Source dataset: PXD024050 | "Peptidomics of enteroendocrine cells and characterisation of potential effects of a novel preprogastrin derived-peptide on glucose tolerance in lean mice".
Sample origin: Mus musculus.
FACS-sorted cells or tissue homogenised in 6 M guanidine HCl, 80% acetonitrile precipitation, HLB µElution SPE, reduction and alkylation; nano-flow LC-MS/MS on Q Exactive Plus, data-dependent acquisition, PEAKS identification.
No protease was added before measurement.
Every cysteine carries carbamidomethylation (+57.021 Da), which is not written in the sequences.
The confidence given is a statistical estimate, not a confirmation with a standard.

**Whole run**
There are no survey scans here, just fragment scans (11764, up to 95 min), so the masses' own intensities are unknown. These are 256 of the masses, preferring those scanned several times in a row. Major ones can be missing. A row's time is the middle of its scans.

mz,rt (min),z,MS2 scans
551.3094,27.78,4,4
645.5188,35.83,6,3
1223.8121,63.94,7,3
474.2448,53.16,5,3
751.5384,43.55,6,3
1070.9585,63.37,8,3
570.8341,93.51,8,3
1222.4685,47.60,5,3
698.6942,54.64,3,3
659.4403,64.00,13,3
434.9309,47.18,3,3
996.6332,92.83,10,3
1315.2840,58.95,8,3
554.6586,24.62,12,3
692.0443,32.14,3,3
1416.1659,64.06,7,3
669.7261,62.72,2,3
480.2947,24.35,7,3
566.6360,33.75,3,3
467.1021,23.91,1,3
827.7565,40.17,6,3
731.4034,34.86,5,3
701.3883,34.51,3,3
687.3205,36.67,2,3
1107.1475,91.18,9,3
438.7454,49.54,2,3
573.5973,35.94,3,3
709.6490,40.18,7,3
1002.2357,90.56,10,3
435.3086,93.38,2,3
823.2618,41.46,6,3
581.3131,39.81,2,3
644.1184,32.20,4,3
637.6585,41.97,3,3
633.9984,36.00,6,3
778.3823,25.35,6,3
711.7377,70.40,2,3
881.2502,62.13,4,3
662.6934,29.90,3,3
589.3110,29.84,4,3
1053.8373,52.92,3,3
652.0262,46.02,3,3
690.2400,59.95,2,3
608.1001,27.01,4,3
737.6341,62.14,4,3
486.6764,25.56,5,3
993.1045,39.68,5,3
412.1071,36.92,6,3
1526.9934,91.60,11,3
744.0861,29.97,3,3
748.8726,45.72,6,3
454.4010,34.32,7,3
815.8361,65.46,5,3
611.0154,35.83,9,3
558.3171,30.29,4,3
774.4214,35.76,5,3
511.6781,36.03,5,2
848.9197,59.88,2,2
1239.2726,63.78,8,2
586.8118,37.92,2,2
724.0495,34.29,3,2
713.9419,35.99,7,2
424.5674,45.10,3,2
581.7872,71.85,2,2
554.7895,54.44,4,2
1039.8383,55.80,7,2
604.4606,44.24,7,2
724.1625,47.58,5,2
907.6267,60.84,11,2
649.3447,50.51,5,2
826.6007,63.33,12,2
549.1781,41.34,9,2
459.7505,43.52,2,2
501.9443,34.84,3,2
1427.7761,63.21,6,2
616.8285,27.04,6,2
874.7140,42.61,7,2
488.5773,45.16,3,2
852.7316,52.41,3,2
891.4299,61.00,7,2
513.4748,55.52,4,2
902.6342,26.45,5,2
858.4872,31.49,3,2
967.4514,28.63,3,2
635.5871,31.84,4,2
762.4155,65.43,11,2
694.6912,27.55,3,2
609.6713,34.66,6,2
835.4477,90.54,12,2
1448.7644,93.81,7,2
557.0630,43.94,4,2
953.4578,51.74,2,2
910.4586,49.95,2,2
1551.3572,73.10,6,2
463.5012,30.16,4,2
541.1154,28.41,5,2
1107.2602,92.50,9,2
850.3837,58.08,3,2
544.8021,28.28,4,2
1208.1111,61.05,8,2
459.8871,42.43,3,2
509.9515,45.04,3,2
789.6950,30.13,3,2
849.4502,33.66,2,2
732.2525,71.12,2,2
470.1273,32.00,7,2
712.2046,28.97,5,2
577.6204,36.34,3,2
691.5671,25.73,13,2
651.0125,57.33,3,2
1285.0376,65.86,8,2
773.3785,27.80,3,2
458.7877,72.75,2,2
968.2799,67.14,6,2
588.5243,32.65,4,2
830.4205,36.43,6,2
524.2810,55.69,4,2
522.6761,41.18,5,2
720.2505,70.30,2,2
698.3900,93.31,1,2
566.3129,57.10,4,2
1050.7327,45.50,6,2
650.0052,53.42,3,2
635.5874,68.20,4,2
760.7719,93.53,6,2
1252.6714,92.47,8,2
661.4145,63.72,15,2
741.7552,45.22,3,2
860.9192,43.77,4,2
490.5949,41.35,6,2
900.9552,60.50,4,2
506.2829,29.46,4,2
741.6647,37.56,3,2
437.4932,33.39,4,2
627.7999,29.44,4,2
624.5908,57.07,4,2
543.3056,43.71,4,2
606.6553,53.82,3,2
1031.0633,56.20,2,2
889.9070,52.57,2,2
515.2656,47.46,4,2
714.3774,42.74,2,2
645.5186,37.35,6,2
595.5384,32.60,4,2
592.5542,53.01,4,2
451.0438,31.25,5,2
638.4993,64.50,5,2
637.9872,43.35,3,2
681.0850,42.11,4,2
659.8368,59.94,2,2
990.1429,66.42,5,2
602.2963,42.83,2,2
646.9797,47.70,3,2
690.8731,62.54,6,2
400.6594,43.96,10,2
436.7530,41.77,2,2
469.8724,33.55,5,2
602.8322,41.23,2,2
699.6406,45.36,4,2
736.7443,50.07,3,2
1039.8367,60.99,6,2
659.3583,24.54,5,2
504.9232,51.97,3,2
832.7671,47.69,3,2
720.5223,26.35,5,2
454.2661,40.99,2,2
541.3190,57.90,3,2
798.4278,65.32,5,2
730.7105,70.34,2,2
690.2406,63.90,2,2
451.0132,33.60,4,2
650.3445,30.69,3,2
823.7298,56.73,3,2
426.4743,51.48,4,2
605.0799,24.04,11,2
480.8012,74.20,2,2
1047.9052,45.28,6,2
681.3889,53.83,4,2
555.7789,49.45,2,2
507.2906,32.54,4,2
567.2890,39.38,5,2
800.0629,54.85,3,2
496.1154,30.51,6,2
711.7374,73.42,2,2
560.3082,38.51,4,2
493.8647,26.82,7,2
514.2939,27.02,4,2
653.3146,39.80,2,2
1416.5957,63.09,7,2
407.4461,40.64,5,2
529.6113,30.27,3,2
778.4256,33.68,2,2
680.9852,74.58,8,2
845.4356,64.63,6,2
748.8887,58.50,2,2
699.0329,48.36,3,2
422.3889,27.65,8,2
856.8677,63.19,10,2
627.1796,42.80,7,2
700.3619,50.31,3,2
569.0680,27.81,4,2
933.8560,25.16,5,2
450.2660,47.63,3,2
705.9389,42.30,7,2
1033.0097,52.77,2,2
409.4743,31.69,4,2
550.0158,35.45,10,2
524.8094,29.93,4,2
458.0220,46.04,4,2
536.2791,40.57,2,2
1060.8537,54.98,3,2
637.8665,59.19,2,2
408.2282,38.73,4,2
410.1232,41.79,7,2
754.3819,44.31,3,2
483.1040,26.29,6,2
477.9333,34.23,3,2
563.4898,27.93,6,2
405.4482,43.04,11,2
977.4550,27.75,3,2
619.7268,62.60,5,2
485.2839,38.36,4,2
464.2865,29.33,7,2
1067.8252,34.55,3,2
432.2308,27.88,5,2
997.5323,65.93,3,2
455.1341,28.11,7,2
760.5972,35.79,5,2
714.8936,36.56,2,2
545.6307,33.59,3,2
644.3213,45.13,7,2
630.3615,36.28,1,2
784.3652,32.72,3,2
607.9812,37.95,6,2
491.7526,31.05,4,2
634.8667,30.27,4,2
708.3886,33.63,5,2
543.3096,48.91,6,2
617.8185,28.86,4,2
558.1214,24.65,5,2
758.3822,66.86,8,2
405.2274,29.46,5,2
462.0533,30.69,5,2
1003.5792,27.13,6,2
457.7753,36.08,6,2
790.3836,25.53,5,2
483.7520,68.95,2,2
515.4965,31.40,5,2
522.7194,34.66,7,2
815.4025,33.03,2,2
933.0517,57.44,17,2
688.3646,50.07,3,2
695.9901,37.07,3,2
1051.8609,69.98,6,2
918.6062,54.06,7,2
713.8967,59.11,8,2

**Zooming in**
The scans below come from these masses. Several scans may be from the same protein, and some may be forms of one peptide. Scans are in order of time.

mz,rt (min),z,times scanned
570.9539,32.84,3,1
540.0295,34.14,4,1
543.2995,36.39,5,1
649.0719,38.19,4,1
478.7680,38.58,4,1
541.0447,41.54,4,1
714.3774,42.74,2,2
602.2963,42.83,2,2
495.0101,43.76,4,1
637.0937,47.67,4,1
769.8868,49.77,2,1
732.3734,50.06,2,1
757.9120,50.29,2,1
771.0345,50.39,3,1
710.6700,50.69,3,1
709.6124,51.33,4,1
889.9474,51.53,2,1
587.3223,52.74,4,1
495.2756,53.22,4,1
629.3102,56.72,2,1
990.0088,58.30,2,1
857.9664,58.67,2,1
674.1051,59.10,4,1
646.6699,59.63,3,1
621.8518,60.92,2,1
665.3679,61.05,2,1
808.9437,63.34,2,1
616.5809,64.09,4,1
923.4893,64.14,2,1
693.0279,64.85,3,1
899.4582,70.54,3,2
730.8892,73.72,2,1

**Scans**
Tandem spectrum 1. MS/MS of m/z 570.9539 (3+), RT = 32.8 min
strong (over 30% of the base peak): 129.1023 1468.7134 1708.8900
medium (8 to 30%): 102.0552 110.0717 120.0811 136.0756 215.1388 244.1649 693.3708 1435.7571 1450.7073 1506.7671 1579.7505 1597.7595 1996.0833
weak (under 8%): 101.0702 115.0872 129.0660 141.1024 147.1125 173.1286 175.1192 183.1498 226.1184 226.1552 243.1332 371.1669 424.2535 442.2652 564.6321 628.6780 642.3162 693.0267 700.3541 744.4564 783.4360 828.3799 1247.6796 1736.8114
Sequence: LEGQEAHYNNLPTPK
How sure: 99%
From: Keratin, type I cytoskeletal 19 (Krt19, P19001) (or a close relative)
Assignments: 129.10 y1-18 | 1468.71 y13 | 110.07 immonium H | 215.14 a2 | 1597.76 y14 | 136.08 immonium Y | 244.16 y2 | 1579.75 y14-18 | 102.06 immonium E | 1450.71 y13-18 | 243.13 b2 | 101.07 immonium Q | 147.11 y1 | 424.25 y4-18 | 442.27 y4 | 226.16 y2-18 | 642.32 y11^2 | 783.44 y7

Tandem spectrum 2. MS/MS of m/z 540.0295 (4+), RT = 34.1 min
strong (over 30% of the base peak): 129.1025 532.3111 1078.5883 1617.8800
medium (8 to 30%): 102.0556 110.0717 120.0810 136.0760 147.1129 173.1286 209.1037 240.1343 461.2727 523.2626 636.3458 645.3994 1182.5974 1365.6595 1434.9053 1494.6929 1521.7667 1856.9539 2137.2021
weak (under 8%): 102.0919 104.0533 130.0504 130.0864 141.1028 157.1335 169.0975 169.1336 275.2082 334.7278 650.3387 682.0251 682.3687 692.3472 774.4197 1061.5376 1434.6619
Sequence: AHSNILKTAMDNSEIAGEKK
How sure: 99%
From: MICOS complex subunit Mic60 (Immt, Q8CAQ8)
Assignments: 129.10 y1-18 | 532.31 y5 | 645.40 y6 | 110.07 immonium H | 209.10 b2 | 102.06 immonium E | 523.26 b5 | 1182.60 b11 | 636.35 b6 | 147.11 y1 | 461.27 y4 | 1494.69 b14-18 | 1365.66 b13-18 | 1521.77 y14 | 130.09 y1-17 | 275.21 y2 | 104.05 immonium M | 650.34 y18^3

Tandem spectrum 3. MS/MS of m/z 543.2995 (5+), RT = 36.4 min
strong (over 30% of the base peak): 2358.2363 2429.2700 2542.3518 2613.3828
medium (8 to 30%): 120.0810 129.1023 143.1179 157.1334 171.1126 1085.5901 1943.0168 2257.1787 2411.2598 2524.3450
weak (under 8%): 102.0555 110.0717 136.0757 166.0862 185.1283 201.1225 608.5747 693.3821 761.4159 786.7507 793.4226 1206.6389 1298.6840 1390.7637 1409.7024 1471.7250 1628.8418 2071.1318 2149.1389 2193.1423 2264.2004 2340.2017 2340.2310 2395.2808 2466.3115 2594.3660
Sequence: VALATGEKGFGYKNSKFHRVIKDF
How sure: 90%
From: Peptidyl-prolyl cis-trans isomerase B (Ppib, P24369)
Assignments: 2429.27 y21 | 2542.35 y22 | 2358.24 y20 | 2613.38 y23 | 2257.18 y19 | 2524.35 y22-18 | 2411.26 y21-18 | 143.12 a2 | 157.13 AL-28 internal | 1943.02 y16 | 171.11 b2 | 120.08 immonium F | 1206.64 y21-17^2 | 185.13 AL internal | 2071.13 y17 | 1390.76 y11 | 2340.23 y20-18 | 136.08 immonium Y | 110.07 immonium H | 786.75 y20^3 | 1298.68 y23-17^2 | 166.09 y1 | 102.06 immonium E

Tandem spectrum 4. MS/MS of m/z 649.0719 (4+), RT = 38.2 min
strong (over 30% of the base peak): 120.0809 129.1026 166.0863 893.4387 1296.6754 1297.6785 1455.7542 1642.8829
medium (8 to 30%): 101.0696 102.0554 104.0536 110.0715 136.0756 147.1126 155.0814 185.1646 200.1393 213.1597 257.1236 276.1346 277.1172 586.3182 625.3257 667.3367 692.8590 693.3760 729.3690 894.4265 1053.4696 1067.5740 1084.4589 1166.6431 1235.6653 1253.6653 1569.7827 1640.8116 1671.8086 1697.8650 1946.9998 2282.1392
Sequence: KLKHYGPGWVSMANAGKDTNGSQF
How sure: 90%
From: Peptidyl-prolyl cis-trans isomerase B (Ppib, P24369)
Assignments: 120.08 immonium F | 166.09 y1 | 1455.75 b13 | 1166.64 b10 | 136.08 immonium Y | 1067.57 b9 | 1569.78 b14 | 1253.67 b11 | 2282.14 b22-18 | 110.07 immonium H | 101.07 immonium Q | 1235.67 b11-18 | 1640.81 b15 | 277.12 y2-17 | 104.05 immonium M | 276.13 y2-18 | 1697.87 b16 | 692.86 b12^2 | 257.12 ANA internal

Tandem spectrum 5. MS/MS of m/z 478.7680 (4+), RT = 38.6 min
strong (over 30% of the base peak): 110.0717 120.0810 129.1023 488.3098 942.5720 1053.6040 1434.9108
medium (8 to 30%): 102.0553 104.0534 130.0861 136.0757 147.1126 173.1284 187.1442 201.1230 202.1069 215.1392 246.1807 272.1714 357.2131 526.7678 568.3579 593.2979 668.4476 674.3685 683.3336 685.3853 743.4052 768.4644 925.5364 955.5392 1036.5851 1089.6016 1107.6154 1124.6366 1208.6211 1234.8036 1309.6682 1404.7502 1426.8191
Sequence: LDKVRALEQANGELEVK
How sure: 99%
From: Keratin, type I cytoskeletal 19 (Krt19, P19001) (or a close relative)
Assignments: 129.10 y1-18 | 1053.60 b9 | 488.31 y4 | 201.12 a2 | 147.11 y1 | 246.18 y2 | 674.37 y6 | 357.21 b3 | 925.54 b8 | 130.09 y1-17 | 102.06 immonium E | 1124.64 b10 | 1036.59 b9-17 | 1107.62 b10-17

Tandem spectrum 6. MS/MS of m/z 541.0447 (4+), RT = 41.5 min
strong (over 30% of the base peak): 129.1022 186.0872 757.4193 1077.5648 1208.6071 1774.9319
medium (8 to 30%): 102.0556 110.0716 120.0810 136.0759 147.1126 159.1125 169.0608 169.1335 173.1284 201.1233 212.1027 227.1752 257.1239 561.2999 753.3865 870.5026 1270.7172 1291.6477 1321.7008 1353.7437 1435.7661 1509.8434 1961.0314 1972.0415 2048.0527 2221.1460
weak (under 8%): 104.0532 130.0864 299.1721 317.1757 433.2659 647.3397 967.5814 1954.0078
Sequence: ISSVSEVMKDSKLPVAQSQK
How sure: 90%
From: MICOS complex subunit Mic60 (Immt, Q8CAQ8)
Assignments: 757.42 y7 | 129.10 y1-18 | 1774.93 y16 | 2048.05 y19 | 1961.03 y18 | 173.13 a2 | 561.30 y5 | 201.12 b2 | 147.11 y1 | 102.06 immonium E | 870.50 y8 | 1291.65 b12 | 299.17 VAQ internal | 130.09 y1-17 | 104.05 immonium M

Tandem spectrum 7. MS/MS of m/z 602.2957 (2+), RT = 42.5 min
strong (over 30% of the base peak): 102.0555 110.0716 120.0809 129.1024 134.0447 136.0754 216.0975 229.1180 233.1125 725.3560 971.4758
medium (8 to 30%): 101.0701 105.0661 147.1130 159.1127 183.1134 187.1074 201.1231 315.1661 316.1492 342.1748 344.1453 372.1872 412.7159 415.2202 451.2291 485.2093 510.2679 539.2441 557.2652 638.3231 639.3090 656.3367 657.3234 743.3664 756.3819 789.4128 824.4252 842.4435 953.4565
Sequence: SQVGGQVSVEVD
How sure: 99%
From: Keratin, type I cytoskeletal 19 (Krt19, P19001) (or a close relative)
Assignments: 725.36 b8-18 | 216.10 b2 | 233.11 y2 | 134.04 y1 | 229.12 VE internal | 102.06 immonium E | 971.48 b10 | 656.34 b7 | 187.11 VS internal | 316.15 SVE internal | 201.12 VE-28 internal | 743.37 b8 | 639.31 b7-17 | 315.17 b3 | 557.27 b6 | 159.11 VS-28 internal | 342.17 QVGG internal | 415.22 VSVE internal | 101.07 immonium Q | 638.32 b7-18 | 824.43 b9-18 | 842.44 b9 | 372.19 b4 | 344.15 y3-18

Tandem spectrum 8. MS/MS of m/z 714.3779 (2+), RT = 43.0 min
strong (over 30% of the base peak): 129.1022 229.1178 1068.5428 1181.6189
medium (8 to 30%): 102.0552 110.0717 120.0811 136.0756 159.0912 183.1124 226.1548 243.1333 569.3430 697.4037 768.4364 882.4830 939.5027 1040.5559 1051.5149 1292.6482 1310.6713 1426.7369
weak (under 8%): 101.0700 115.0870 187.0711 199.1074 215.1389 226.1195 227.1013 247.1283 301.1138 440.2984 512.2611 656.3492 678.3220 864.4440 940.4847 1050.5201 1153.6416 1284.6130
Sequence: VRALEQANGELEV
How sure: 99%
From: Keratin, type I cytoskeletal 19 (Krt19, P19001) (or a close relative)
Assignments: 1068.54 b10 | 1181.62 b11 | 229.12 y2-18 | 243.13 LE internal | 939.50 b9 | 1051.51 b10-17 | 882.48 b8 | 102.06 immonium E | 768.44 b7 | 569.34 b5 | 1040.56 a10 | 697.40 b6 | 1310.67 b12 | 1292.65 b12-18 | 215.14 LE-28 internal | 1050.52 b10-18 | 247.13 y2 | 101.07 immonium Q | 301.11 NGE internal | 187.07 GE internal | 440.30 b4

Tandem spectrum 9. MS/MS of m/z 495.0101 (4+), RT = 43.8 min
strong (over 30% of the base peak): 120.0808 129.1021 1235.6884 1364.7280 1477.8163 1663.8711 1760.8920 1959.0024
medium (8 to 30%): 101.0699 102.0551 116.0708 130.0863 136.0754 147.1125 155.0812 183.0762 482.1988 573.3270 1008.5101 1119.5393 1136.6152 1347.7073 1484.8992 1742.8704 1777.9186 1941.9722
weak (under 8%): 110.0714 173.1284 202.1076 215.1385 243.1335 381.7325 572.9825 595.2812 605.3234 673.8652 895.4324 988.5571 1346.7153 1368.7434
Sequence: QANGELEVKIRDWYQK
How sure: 99%
From: Keratin, type I cytoskeletal 19 (Krt19, P19001) (or a close relative)
Assignments: 129.10 y1-18 | 1477.82 y11 | 1760.89 y14-17 | 1663.87 y13 | 1235.69 y9 | 1364.73 y10 | 136.08 immonium Y | 1136.62 y8 | 1008.51 y7 | 482.20 b5-18 | 102.06 immonium E | 147.11 y1 | 130.09 y1-17 | 101.07 a1 | 183.08 b2-17 | 1347.71 y10-17 | 1777.92 y14 | 895.43 y6 | 1346.72 y10-18 | 215.14 EL-28 internal | 243.13 EL internal | 673.87 y10-18^2 | 595.28 b6-18

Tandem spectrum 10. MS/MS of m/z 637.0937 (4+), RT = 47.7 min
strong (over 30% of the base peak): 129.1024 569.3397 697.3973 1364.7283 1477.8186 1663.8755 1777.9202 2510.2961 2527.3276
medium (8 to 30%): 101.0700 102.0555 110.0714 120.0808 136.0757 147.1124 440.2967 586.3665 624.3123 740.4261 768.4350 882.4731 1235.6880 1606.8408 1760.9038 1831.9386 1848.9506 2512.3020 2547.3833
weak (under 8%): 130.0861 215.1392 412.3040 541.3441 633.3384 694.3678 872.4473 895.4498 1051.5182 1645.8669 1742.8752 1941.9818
Compared with scan 9, this peptide measures about 568.33 Da heavier. Shared peaks include that scan's y1, y9, y10, y11, y13 and y14.
Sequence: VRALEQANGELEVKIRDWYQK
How sure: 99%
From: Keratin, type I cytoskeletal 19 (Krt19, P19001) (or a close relative)
Assignments: 1663.88 y13 | 1777.92 y14 | 697.40 b6 | 1477.82 y11 | 129.10 y1-18 | 569.34 b5 | 1364.73 y10 | 768.44 b7 | 1760.90 y14-17 | 1848.95 y15 | 1606.84 y12 | 120.08 b2-17^2 | 440.30 b4 | 1235.69 y9 | 102.06 immonium E | 136.08 immonium Y | 1831.94 y15-17 | 101.07 immonium Q | 624.31 y4 | 147.11 y1 | 882.47 b8 | 412.30 a4 | 1645.87 y13-18 | 541.34 a5 | 130.09 y1-17 | 1051.52 b10-17

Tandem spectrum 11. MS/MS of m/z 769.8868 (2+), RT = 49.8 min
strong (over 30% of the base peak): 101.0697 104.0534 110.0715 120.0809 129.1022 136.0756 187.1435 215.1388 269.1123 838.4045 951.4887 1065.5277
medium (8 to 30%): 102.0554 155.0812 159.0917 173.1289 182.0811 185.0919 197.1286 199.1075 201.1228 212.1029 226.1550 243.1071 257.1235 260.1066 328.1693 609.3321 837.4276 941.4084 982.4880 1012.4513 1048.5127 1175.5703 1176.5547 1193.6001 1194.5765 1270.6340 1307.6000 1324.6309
Sequence: ITMQNLNDRLASY
How sure: 99%
From: Keratin, type I cytoskeletal 19 (Krt19, P19001) (or a close relative)
Assignments: 136.08 immonium Y | 1065.53 y9 | 838.40 y7 | 269.11 y2 | 104.05 immonium M | 951.49 y8 | 101.07 immonium Q | 215.14 b2 | 187.14 a2 | 1193.60 y10 | 1324.63 y11 | 182.08 y1 | 260.11 MQ internal | 197.13 b2-18 | 328.17 b3-18 | 609.33 y5 | 1175.57 y10-18 | 1176.55 y10-17 | 1307.60 y11-17 | 1048.51 y9-17 | 243.11 QN internal

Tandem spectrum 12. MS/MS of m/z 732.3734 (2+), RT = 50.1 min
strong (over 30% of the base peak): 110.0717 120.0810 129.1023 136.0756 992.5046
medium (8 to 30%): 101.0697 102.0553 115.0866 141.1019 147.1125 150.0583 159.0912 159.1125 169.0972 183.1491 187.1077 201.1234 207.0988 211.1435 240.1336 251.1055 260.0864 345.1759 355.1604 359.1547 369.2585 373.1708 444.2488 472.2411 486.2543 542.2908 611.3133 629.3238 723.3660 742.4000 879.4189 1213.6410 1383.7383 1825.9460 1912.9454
Sequence: VSDGLLSGNEKITM
How sure: 90%
From: Keratin, type I cytoskeletal 19 (Krt19, P19001) (or a close relative)
Assignments: 992.50 y9 | 251.11 y2 | 879.42 y8 | 373.17 SDGL internal | 102.06 immonium E | 187.11 b2 | 1213.64 b12 | 169.10 b2-18 | 359.15 b4 | 150.06 y1 | 159.11 a2 | 472.24 b5 | 723.37 p-18^2 | 260.09 SDG internal

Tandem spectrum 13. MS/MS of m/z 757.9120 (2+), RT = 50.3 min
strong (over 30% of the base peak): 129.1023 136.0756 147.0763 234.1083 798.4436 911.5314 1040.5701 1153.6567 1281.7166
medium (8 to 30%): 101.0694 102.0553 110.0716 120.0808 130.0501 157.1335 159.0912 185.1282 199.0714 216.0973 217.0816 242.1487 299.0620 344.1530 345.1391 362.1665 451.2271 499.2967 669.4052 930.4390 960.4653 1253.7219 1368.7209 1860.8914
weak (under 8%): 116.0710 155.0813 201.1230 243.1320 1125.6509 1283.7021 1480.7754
Sequence: RTLQGLEIELQSQ
How sure: 99%
From: Keratin, type I cytoskeletal 19 (Krt19, P19001) (or a close relative)
Assignments: 1040.57 b9 | 234.11 y2 | 1281.72 b11 | 798.44 b7 | 1153.66 b10 | 147.08 y1 | 911.53 b8 | 217.08 y2-17 | 101.07 immonium Q | 130.05 y1-17 | 216.10 y2-18 | 242.15 LQ internal | 669.41 b6 | 344.15 y3-18 | 102.06 immonium E | 362.17 y3 | 1253.72 a11 | 345.14 y3-17 | 499.30 b4 | 243.13 LE internal

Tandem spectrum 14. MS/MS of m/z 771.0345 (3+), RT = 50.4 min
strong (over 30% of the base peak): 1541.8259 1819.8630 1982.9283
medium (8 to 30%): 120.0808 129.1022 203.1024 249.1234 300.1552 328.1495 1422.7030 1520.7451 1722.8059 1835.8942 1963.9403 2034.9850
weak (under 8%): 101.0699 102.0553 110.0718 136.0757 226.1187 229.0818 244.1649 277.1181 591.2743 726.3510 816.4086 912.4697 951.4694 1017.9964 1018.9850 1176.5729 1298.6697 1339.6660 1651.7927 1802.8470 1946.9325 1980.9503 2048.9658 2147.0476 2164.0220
Sequence: FEAQLSDVRADIERQNQEY
How sure: 90%
From: Keratin, type I cytoskeletal 19 (Krt19, P19001) (or a close relative)
Assignments: 2034.99 y17 | 1722.81 y14 | 1835.89 y15 | 1520.75 y12 | 120.08 immonium F | 1963.94 y16 | 300.16 ADI internal | 249.12 a2 | 136.08 immonium Y | 277.12 b2 | 2164.02 y18 | 1946.93 y16-17 | 101.07 immonium Q | 102.06 immonium E | 1018.00 y17^2

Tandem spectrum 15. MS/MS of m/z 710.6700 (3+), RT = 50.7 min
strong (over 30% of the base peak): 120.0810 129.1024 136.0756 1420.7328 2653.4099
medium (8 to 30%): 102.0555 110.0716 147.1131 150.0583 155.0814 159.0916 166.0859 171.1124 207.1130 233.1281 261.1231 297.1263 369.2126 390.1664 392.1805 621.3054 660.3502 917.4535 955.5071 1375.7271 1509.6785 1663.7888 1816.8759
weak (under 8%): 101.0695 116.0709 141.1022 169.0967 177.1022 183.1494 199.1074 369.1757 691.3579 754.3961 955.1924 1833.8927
Sequence: YDKQREEYQPATPGLGMF
How sure: 90%
From: Transmembrane emp24 domain-containing protein 9 (Tmed9, Q99KF1)
Assignments: 120.08 immonium F | 136.08 immonium Y | 166.09 y1 | 1509.68 b12 | 917.45 b16^2 | 102.06 immonium E | 369.21 TPGL internal | 1663.79 b14 | 1816.88 b16-17 | 390.17 b3-17 | 297.13 y2 | 621.31 y6 | 691.36 b5 | 1833.89 b16

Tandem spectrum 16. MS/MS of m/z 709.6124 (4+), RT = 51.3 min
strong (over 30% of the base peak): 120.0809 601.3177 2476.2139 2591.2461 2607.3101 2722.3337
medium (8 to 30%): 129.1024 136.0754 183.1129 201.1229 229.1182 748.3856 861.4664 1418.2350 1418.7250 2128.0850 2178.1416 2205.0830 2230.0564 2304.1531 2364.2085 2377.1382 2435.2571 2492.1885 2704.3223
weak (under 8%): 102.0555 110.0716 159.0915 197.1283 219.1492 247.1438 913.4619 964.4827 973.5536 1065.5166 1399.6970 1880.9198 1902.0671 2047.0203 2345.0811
Sequence: LDGDAWTNRWVESKHKSDFGKFVL
How sure: 90%
From: Calreticulin (Calr, P14211)
Assignments: 2722.33 y23 | 2607.31 y22 | 120.08 immonium F | 2435.26 y20 | 2364.21 y19 | 229.12 b2 | 2704.32 b23 | 201.12 a2 | 2178.14 y18 | 110.07 immonium H | 219.15 FV-28 internal | 247.14 FV internal | 102.06 immonium E | 159.09 immonium W

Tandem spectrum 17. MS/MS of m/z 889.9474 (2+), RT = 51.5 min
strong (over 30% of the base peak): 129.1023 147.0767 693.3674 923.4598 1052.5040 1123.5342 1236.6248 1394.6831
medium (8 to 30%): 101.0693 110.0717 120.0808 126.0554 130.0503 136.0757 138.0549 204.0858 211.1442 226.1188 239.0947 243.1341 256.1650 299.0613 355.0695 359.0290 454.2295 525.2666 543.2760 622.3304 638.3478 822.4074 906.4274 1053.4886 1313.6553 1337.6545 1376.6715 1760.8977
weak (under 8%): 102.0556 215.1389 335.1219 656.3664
Sequence: AALEGTLAETEARYGVQ
How sure: 99%
From: Keratin, type I cytoskeletal 19 (Krt19, P19001) (or a close relative)
Assignments: 1123.53 y10 | 1394.68 y13 | 1052.50 y9 | 1236.62 y11 | 923.46 y8 | 147.08 y1 | 693.37 y6 | 136.08 immonium Y | 822.41 y7 | 525.27 b6-18 | 256.17 b3 | 638.35 b7-18 | 1313.66 b13 | 243.13 LE internal | 1337.65 y12 | 906.43 y8-17 | 622.33 y5 | 130.05 y1-17 | 1376.67 y13-18 | 543.28 b6 | 101.07 immonium Q | 102.06 immonium E | 215.14 TL internal | 656.37 b7

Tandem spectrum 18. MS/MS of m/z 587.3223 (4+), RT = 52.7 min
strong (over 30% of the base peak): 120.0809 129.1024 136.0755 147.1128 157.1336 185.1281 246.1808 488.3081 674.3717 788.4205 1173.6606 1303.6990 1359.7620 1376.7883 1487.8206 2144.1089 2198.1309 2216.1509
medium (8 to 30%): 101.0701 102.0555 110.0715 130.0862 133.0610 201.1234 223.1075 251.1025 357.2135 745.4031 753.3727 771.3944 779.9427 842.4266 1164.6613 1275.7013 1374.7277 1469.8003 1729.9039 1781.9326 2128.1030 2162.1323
Against scan 5, the neutral mass is about 434.22 Da heavier. The peaks in common include that scan's y1, y2, y4 and y6. Shifted by that mass: that scan's b8 to 1359.76 (b12 here), b9 to 1487.82 (b13 here).
Sequence: LASYLDKVRALEQANGELEVK
How sure: 90%
From: Keratin, type I cytoskeletal 19 (Krt19, P19001) (or a close relative)
Assignments: 129.10 y1-18 | 1359.76 b12 | 1487.82 b13 | 2216.15 y20-17 | 674.37 y6 | 788.42 y7 | 136.08 immonium Y | 157.13 a2 | 246.18 y2 | 185.13 b2 | 488.31 y4 | 147.11 y1 | 102.06 immonium E | 2162.13 y19 | 771.39 y7-17 | 101.07 immonium Q | 1781.93 y16-17 | 223.11 SY-28 internal | 130.09 y1-17 | 1469.80 b13-18 | 357.21 y3-18 | 842.43 y8-17 | 251.10 SY internal

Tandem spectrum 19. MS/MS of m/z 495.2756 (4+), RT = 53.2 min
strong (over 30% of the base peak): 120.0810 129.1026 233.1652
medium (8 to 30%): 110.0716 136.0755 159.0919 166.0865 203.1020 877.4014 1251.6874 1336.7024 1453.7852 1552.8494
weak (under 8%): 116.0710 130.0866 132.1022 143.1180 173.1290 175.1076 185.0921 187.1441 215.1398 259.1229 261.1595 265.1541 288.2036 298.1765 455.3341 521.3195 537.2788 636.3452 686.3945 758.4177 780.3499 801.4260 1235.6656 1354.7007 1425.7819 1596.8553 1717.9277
Sequence: FITTVKTSWLDGKHVVF
How sure: 90%
From: Peptidyl-prolyl cis-trans isomerase B (Ppib, P24369)
Assignments: 120.08 immonium F | 233.17 a2 | 166.09 y1 | 203.10 TT internal | 110.07 immonium H | 159.09 immonium W | 261.16 b2 | 686.39 y6 | 801.43 y7 | 185.09 TT-18 internal | 1717.93 y15 | 187.14 IT-28 internal | 265.15 y2 | 175.11 TT-28 internal | 215.14 IT internal | 1596.86 b14-18 | 758.42 y13^2

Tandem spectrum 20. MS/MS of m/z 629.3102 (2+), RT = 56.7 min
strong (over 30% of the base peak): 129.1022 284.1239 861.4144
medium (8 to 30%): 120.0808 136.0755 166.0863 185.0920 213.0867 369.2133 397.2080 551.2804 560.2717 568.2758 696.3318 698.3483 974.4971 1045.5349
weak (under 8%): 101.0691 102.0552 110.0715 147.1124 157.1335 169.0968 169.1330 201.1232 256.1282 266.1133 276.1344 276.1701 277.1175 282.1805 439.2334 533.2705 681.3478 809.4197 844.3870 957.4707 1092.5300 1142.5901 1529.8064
Sequence: DPAIYFKEQF
How sure: 99%
From: Calreticulin (Calr, P14211)
Assignments: 284.12 b3 | 861.41 y6 | 213.09 b2 | 698.35 y5 | 120.08 immonium F | 397.21 b4 | 974.50 y7 | 136.08 immonium Y | 185.09 a2 | 551.28 y4 | 568.28 YFKE internal | 369.21 a4 | 166.09 y1 | 560.27 b5 | 1045.53 y8 | 266.11 b3-18 | 1142.59 y9 | 169.10 PA internal | 276.17 FK internal | 439.23 YFK internal | 1092.53 b9 | 844.39 y6-17 | 102.06 immonium E | 256.13 a3 | 533.27 y4-18 | 277.12 y2-17 | 276.13 y2-18 | 957.47 y7-17 | 282.18 PAI internal

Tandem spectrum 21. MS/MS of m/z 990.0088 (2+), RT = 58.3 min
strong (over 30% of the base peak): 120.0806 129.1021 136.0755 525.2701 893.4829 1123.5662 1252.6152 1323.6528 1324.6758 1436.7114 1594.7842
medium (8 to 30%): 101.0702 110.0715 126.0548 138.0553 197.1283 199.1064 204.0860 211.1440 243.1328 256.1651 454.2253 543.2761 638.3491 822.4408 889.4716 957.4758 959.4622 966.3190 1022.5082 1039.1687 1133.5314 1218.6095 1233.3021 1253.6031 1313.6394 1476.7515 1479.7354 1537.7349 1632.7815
Against scan 17, this peptide measures about 200.12 Da heavier. The peaks in common include that scan's b3 and b6. Shifted by that mass: scan 17's y5 to 822.44 (y7 here), y6 to 893.48 (y8 here), y7 to 1022.51 (y9 here), y8 to 1123.57 (y10 here), y9 to 1252.62 (y11 here).
Sequence: AALEGTLAETEARYGVQLS
How sure: 99%
From: Keratin, type I cytoskeletal 19 (Krt19, P19001) (or a close relative)
Assignments: 1323.65 y12 | 1594.78 y15 | 1252.62 y11 | 1436.71 y13 | 1123.57 y10 | 136.08 immonium Y | 893.48 y8 | 525.27 b6-18 | 638.35 b7-18 | 1022.51 y9 | 543.28 b6 | 256.17 b3 | 101.07 immonium Q | 822.44 y7 | 1476.75 b14 | 243.13 LE internal | 957.48 b10

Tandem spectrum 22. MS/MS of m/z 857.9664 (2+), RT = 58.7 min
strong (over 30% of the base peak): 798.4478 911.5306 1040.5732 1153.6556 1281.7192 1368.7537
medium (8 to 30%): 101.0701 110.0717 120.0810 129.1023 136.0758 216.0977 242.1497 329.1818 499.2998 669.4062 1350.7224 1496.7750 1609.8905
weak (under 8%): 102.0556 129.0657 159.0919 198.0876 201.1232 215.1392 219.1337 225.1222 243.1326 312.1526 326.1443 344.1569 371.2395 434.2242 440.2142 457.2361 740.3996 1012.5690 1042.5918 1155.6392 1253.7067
Compared with scan 13, this peptide measures about 200.11 Da heavier. Shared peaks include scan 13's b4, b6, b7, b8, b9, b10 and b11. Moved by the same mass: that scan's y2 to 434.22 (y4 here).
Sequence: RTLQGLEIELQSQLS
How sure: 99%
From: Keratin, type I cytoskeletal 19 (Krt19, P19001) (or a close relative)
Assignments: 1040.57 b9 | 1153.66 b10 | 1281.72 b11 | 1368.75 b12 | 911.53 b8 | 798.45 b7 | 1609.89 b14 | 216.10 QS internal | 329.18 y3-18 | 242.15 LQ internal | 101.07 immonium Q | 669.41 b6 | 499.30 b4 | 243.13 LE internal | 102.06 immonium E | 219.13 y2 | 344.16 QSQ internal | 198.09 QS-18 internal | 215.14 TL internal | 326.14 QSQ-18 internal | 201.12 y2-18 | 225.12 LE-18 internal | 740.40 b13-17^2 | 371.24 b3 | 434.22 y4

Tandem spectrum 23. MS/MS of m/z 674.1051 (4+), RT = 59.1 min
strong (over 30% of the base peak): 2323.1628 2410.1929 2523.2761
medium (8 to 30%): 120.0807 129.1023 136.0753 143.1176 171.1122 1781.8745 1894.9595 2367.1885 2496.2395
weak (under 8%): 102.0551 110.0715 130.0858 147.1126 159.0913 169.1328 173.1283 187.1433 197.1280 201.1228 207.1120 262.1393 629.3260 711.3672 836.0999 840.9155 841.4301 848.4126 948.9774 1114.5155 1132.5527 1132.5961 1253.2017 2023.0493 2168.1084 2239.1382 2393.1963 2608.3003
Sequence: GLLSGNEKITMQNLNDRLASYLDK
How sure: 90%
From: Keratin, type I cytoskeletal 19 (Krt19, P19001) (or a close relative)
Assignments: 2410.19 y21 | 2523.28 y22 | 2323.16 y20 | 143.12 a2 | 129.10 y1-18 | 1781.87 y15 | 136.08 immonium Y | 1894.96 y16 | 171.11 b2 | 2023.05 y17 | 262.14 y2 | 147.11 y1 | 201.12 LS internal | 840.92 y14^2 | 102.06 immonium E | 130.09 y1-17 | 173.13 LS-28 internal | 711.37 y12^2

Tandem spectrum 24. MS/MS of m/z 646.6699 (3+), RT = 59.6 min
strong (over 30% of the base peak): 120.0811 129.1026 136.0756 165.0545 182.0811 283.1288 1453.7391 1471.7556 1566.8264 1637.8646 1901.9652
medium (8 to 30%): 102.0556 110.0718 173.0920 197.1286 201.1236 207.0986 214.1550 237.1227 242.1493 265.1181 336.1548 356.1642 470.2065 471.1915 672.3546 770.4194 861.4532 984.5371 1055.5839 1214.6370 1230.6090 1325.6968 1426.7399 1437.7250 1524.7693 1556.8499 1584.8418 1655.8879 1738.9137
Sequence: QLMDIKSRLEQEIATY
How sure: 90%
From: Keratin, type I cytoskeletal 19 (Krt19, P19001) (or a close relative)
Assignments: 182.08 y1 | 1453.74 b12-18 | 136.08 immonium Y | 1471.76 b12 | 283.13 y2 | 1637.86 b14-18 | 1566.83 b13-18 | 214.16 a2 | 1738.91 b15-18 | 1655.89 b14 | 471.19 b4-17 | 242.15 b2 | 1584.84 b13 | 1556.85 a13 | 336.15 y3-18 | 173.09 AT internal | 470.21 b4-18 | 1325.70 b11-17 | 102.06 immonium E | 265.12 y2-18 | 356.16 b3-17

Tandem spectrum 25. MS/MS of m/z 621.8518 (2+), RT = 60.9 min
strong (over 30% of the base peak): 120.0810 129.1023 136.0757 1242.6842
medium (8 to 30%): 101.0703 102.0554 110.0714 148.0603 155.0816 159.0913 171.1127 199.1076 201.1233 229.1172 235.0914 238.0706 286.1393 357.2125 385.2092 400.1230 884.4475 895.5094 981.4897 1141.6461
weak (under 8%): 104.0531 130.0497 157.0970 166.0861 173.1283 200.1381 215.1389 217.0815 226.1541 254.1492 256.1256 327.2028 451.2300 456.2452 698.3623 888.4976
Sequence: TPGVDLAKILSE
How sure: 99%
From: Keratin, type I cytoskeletal 19 (Krt19, P19001) (or a close relative)
Assignments: 1242.68 p | 1141.65 y11 | 102.06 immonium E | 171.11 a2 | 235.09 y2 | 199.11 b2 | 148.06 y1 | 895.51 b9 | 888.50 y8 | 130.05 y1-18 | 256.13 b3 | 217.08 y2-18

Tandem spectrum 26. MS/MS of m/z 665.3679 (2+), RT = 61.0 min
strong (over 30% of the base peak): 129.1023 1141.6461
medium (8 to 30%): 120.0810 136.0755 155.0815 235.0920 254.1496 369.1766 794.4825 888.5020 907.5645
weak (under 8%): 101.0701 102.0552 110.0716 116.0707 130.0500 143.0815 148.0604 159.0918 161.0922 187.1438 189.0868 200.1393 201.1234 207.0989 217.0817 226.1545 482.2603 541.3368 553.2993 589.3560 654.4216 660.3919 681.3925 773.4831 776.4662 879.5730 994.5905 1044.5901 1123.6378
Compared with scan 25, the neutral mass is about 87.03 Da heavier. Recurring here: that scan's y1, y2, y8 and y11.
Sequence: STPGVDLAKILSE
How sure: 99%
From: Keratin, type I cytoskeletal 19 (Krt19, P19001) (or a close relative)
Assignments: 1141.65 y11 | 235.09 y2 | 155.08 PG internal | 888.50 y8 | 369.18 PGVD internal | 254.15 PGV internal | 660.39 y6 | 148.06 y1 | 1044.59 y10 | 553.30 PGVDLA internal | 189.09 b2 | 1123.64 y11-18 | 201.12 LS internal | 102.06 immonium E | 589.36 y5 | 161.09 a2 | 773.48 y7 | 217.08 y2-18 | 130.05 y1-18 | 200.14 AK internal | 482.26 PGVDL internal

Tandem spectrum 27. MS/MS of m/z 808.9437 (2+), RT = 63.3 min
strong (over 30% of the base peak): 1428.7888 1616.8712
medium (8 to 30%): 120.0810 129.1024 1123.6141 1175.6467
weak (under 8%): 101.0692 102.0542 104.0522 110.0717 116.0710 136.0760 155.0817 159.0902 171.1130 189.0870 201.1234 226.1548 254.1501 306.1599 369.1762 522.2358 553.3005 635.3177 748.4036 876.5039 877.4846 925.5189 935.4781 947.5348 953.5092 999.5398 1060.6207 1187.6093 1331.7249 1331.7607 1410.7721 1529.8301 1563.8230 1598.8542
Relative to scan 26, this peptide measures about 287.15 Da heavier. The peaks in common include scan 26's b2. Shifted by that mass: that scan's y2 to 522.24 (y4 here), y5 to 876.50 (y7 here), y6 to 947.53 (y8 here), y7 to 1060.62 (y9 here), y8 to 1175.65 (y10 here).
Sequence: STPGVDLAKILSEMR
How sure: 90%
From: Keratin, type I cytoskeletal 19 (Krt19, P19001) (or a close relative)
Assignments: 1428.79 y13 | 1616.87 p | 1175.65 y10 | 947.53 y8 | 748.40 y6 | 369.18 PGVD internal | 1060.62 y9 | 876.50 y7 | 306.16 y2 | 635.32 y5 | 1410.77 y13-18 | 1529.83 y14 | 155.08 PG internal | 189.09 b2 | 102.05 immonium E | 1331.72 y12 | 201.12 LS internal | 522.24 y4 | 254.15 PGV internal | 553.30 PGVDLA internal | 104.05 immonium M

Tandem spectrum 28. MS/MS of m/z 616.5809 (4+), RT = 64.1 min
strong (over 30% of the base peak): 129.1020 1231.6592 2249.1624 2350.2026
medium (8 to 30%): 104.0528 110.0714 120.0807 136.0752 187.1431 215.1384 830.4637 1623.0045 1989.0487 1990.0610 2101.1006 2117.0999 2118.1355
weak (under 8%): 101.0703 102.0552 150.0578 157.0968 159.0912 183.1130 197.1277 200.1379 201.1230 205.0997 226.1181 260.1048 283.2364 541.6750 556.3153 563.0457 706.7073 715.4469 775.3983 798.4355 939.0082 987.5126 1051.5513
Compared with scan 11, this peptide measures about 924.54 Da heavier. Shared peaks include scan 11's b2. Moved by the same mass: scan 11's y9 to 1990.06 (y17 here), y10 to 2118.14 (y18 here), y11 to 2249.16 (y19 here).
Sequence: ITMQNLNDRLASYLDKVRALE
How sure: 90%
From: Keratin, type I cytoskeletal 19 (Krt19, P19001) (or a close relative)
Assignments: 2249.16 y19 | 2350.20 y20 | 1990.06 y17 | 2101.10 y18-17 | 136.08 immonium Y | 2118.14 y18 | 104.05 immonium M | 187.14 a2 | 215.14 b2 | 830.46 y7 | 102.06 immonium E | 706.71 y18^3 | 101.07 immonium Q | 197.13 b2-18 | 563.05 y19^4 | 260.10 MQ internal | 715.45 y6

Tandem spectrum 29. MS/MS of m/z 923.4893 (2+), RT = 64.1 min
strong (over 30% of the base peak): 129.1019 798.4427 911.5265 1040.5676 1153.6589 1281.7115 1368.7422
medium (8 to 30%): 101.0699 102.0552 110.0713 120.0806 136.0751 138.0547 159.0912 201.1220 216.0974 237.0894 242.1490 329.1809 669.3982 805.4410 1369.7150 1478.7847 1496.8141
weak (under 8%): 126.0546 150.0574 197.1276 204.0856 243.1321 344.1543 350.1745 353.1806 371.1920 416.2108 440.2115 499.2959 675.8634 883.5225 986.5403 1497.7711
Compared with scan 22, this peptide measures about 131.05 Da heavier. Shared peaks include that scan's b4, b6, b7, b8, b9, b10, b11 and b12. Moved by the same mass: that scan's y2 to 350.17 (y3 here).
Sequence: RTLQGLEIELQSQLSM
How sure: 99%
From: Keratin, type I cytoskeletal 19 (Krt19, P19001) (or a close relative)
Assignments: 1040.57 b9 | 1281.71 b11 | 1153.66 b10 | 911.53 b8 | 1368.74 b12 | 798.44 b7 | 216.10 QS internal | 242.15 LQ internal | 101.07 immonium Q | 805.44 b14^2 | 1478.78 b13-18 | 201.12 LS internal | 329.18 LQS internal | 237.09 y2 | 669.40 b6 | 102.06 immonium E | 350.17 y3 | 243.13 LE internal | 416.21 SQLS internal | 371.19 ELQ internal | 150.06 y1 | 675.86 b12-18^2 | 499.30 b4 | 344.15 QSQ internal | 353.18 ELQ-18 internal

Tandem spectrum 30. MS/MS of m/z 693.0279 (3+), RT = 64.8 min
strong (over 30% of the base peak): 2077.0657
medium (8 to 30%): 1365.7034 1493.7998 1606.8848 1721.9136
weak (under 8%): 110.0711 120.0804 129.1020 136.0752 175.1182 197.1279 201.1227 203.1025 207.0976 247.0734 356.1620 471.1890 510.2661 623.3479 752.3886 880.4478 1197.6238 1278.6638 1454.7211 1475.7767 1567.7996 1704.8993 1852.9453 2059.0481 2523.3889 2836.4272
Sequence: [Gln->pyro-Glu]-QLMDIKSRLEQEIATYR
How sure: 99%
From: Keratin, type I cytoskeletal 19 (Krt19, P19001) (or a close relative)
Assignments: 2077.07 p | 1493.80 y12 | 1606.88 y13 | 1721.91 y14 | 1365.70 y11 | 1852.95 y15 | 136.08 immonium Y | 471.19 b4 | 510.27 y4 | 752.39 y6 | 247.07 MD internal | 623.35 y5 | 1454.72 b12 | 356.16 b3 | 1475.78 y12-18 | 1197.62 b10 | 197.13 a2 | 880.45 y7 | 175.12 y1 | 1278.66 y10 | 1567.80 b13

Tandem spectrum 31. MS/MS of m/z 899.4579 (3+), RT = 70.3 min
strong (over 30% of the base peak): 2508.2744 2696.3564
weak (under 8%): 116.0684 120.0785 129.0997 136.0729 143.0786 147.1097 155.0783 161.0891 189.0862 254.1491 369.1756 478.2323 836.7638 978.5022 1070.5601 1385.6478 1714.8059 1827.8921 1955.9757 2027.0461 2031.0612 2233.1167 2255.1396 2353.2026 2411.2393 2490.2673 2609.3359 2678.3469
Relative to scan 27, this peptide measures about 1079.48 Da heavier. Shared peaks include scan 27's b2. Shifted by that mass: scan 27's y2 to 1385.65 (y11 here), y5 to 1714.81 (y14 here), y6 to 1827.89 (y15 here), y7 to 1955.98 (y16 here), y8 to 2027.05 (y17 here).
Sequence: STPGVDLAKILSEMRSQYEIMAEK
How sure: 90%
From: Keratin, type I cytoskeletal 19 (Krt19, P19001) (or a close relative)
Assignments: 2508.27 y22 | 2696.36 p | 2255.14 y19 | 2411.24 y21 | 2027.05 y17 | 1827.89 y15 | 836.76 y22^3 | 2609.34 y23 | 1385.65 y11 | 1955.98 y16 | 369.18 PGVD internal | 2490.27 y22-18 | 189.09 b2 | 1714.81 y14 | 136.07 immonium Y | 161.09 a2 | 1070.56 y18^2 | 978.50 y16^2 | 254.15 PGV internal | 478.23 y4

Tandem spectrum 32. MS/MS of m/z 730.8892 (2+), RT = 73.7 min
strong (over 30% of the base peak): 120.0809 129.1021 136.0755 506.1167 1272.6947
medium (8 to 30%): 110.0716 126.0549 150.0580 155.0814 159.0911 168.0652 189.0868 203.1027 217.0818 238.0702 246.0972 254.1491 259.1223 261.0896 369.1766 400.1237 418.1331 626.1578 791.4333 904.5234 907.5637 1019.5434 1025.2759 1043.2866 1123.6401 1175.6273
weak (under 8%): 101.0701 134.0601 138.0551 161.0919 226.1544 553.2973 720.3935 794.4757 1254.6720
Compared with scan 26, the neutral mass is about 131.04 Da heavier. Recurring here: scan 26's b2. Shifted by that mass: scan 26's y5 to 720.39 (y6 here), y6 to 791.43 (y7 here), y7 to 904.52 (y8 here), y8 to 1019.54 (y9 here), y10 to 1175.63 (y11 here).
Sequence: STPGVDLAKILSEM
How sure: 99%
From: Keratin, type I cytoskeletal 19 (Krt19, P19001) (or a close relative)
Assignments: 1272.69 y12 | 369.18 PGVD internal | 904.52 y8 | 1019.54 y9 | 150.06 y1 | 261.09 y2-18 | 791.43 y7 | 254.15 PGV internal | 1175.63 y11 | 189.09 b2 | 553.30 PGVDLA internal | 1254.67 y12-18 | 720.39 y6 | 161.09 a2

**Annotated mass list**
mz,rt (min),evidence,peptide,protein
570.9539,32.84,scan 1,LEGQEAHYNNLPTPK,Krt19 (or a close relative)
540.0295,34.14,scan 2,AHSNILKTAMDNSEIAGEKK,Immt
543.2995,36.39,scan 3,VALATGEKGFGYKNSKFHRVIKDF,Ppib
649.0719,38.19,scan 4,KLKHYGPGWVSMANAGKDTNGSQF,Ppib
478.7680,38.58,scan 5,LDKVRALEQANGELEVK,Krt19 (or a close relative)
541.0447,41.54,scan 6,ISSVSEVMKDSKLPVAQSQK,Immt
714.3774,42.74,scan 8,VRALEQANGELEV,Krt19 (or a close relative)
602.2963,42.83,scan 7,SQVGGQVSVEVD,Krt19 (or a close relative)
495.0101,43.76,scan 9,QANGELEVKIRDWYQK,Krt19 (or a close relative)
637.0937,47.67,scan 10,VRALEQANGELEVKIRDWYQK,Krt19 (or a close relative)
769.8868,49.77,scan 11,ITMQNLNDRLASY,Krt19 (or a close relative)
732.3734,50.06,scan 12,VSDGLLSGNEKITM,Krt19 (or a close relative)
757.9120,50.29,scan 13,RTLQGLEIELQSQ,Krt19 (or a close relative)
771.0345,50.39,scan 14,FEAQLSDVRADIERQNQEY,Krt19 (or a close relative)
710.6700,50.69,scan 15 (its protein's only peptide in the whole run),YDKQREEYQPATPGLGMF,Tmed9 (rests on one peptide)
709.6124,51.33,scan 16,LDGDAWTNRWVESKHKSDFGKFVL,Calr
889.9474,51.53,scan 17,AALEGTLAETEARYGVQ,Krt19 (or a close relative)
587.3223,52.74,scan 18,LASYLDKVRALEQANGELEVK,Krt19 (or a close relative)
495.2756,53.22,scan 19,FITTVKTSWLDGKHVVF,Ppib
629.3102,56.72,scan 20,DPAIYFKEQF,Calr
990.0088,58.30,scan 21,AALEGTLAETEARYGVQLS,Krt19 (or a close relative)
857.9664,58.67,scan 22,RTLQGLEIELQSQLS,Krt19 (or a close relative)
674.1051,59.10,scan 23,GLLSGNEKITMQNLNDRLASYLDK,Krt19 (or a close relative)
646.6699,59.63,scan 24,QLMDIKSRLEQEIATY,Krt19 (or a close relative)
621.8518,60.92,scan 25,TPGVDLAKILSE,Krt19 (or a close relative)
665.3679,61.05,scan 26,STPGVDLAKILSE,Krt19 (or a close relative)
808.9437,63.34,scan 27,STPGVDLAKILSEMR,Krt19 (or a close relative)
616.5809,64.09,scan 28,ITMQNLNDRLASYLDKVRALE,Krt19 (or a close relative)
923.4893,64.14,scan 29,RTLQGLEIELQSQLSM,Krt19 (or a close relative)
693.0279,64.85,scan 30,[Gln->pyro-Glu]-QLMDIKSRLEQEIATYR,Krt19 (or a close relative)
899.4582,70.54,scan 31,STPGVDLAKILSEMRSQYEIMAEK,Krt19 (or a close relative)
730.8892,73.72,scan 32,STPGVDLAKILSEM,Krt19 (or a close relative)

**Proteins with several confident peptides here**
- Scans 1, 5, 7, 8, 9, 10, 11, 12, 13, 14, 17, 18, 21, 22, 23, 24, 25, 26, 27, 28, 29, 30, 31 and 32: 24 peptides of Keratin, type I cytoskeletal 19 (Krt19, P19001). These scans cover residues 74-121, 230-265, 304-319, 321-339, 348-366, 368-384 and 387-401 of its 403 residues. 6 of the peptides could also come from a close relative.
- Scans 2 and 6: 2 peptides of MICOS complex subunit Mic60 (Immt, Q8CAQ8). These scans cover residues 111-130 and 250-269 of its 757 residues.
- Scans 3, 4 and 19: 3 peptides of Peptidyl-prolyl cis-trans isomerase B (Ppib, P24369). These scans cover residues 77-100 and 129-169 of its 216 residues.
- Scans 16 and 20: 2 peptides of Calreticulin (Calr, P14211). These scans cover residues 18-51 of its 416 residues.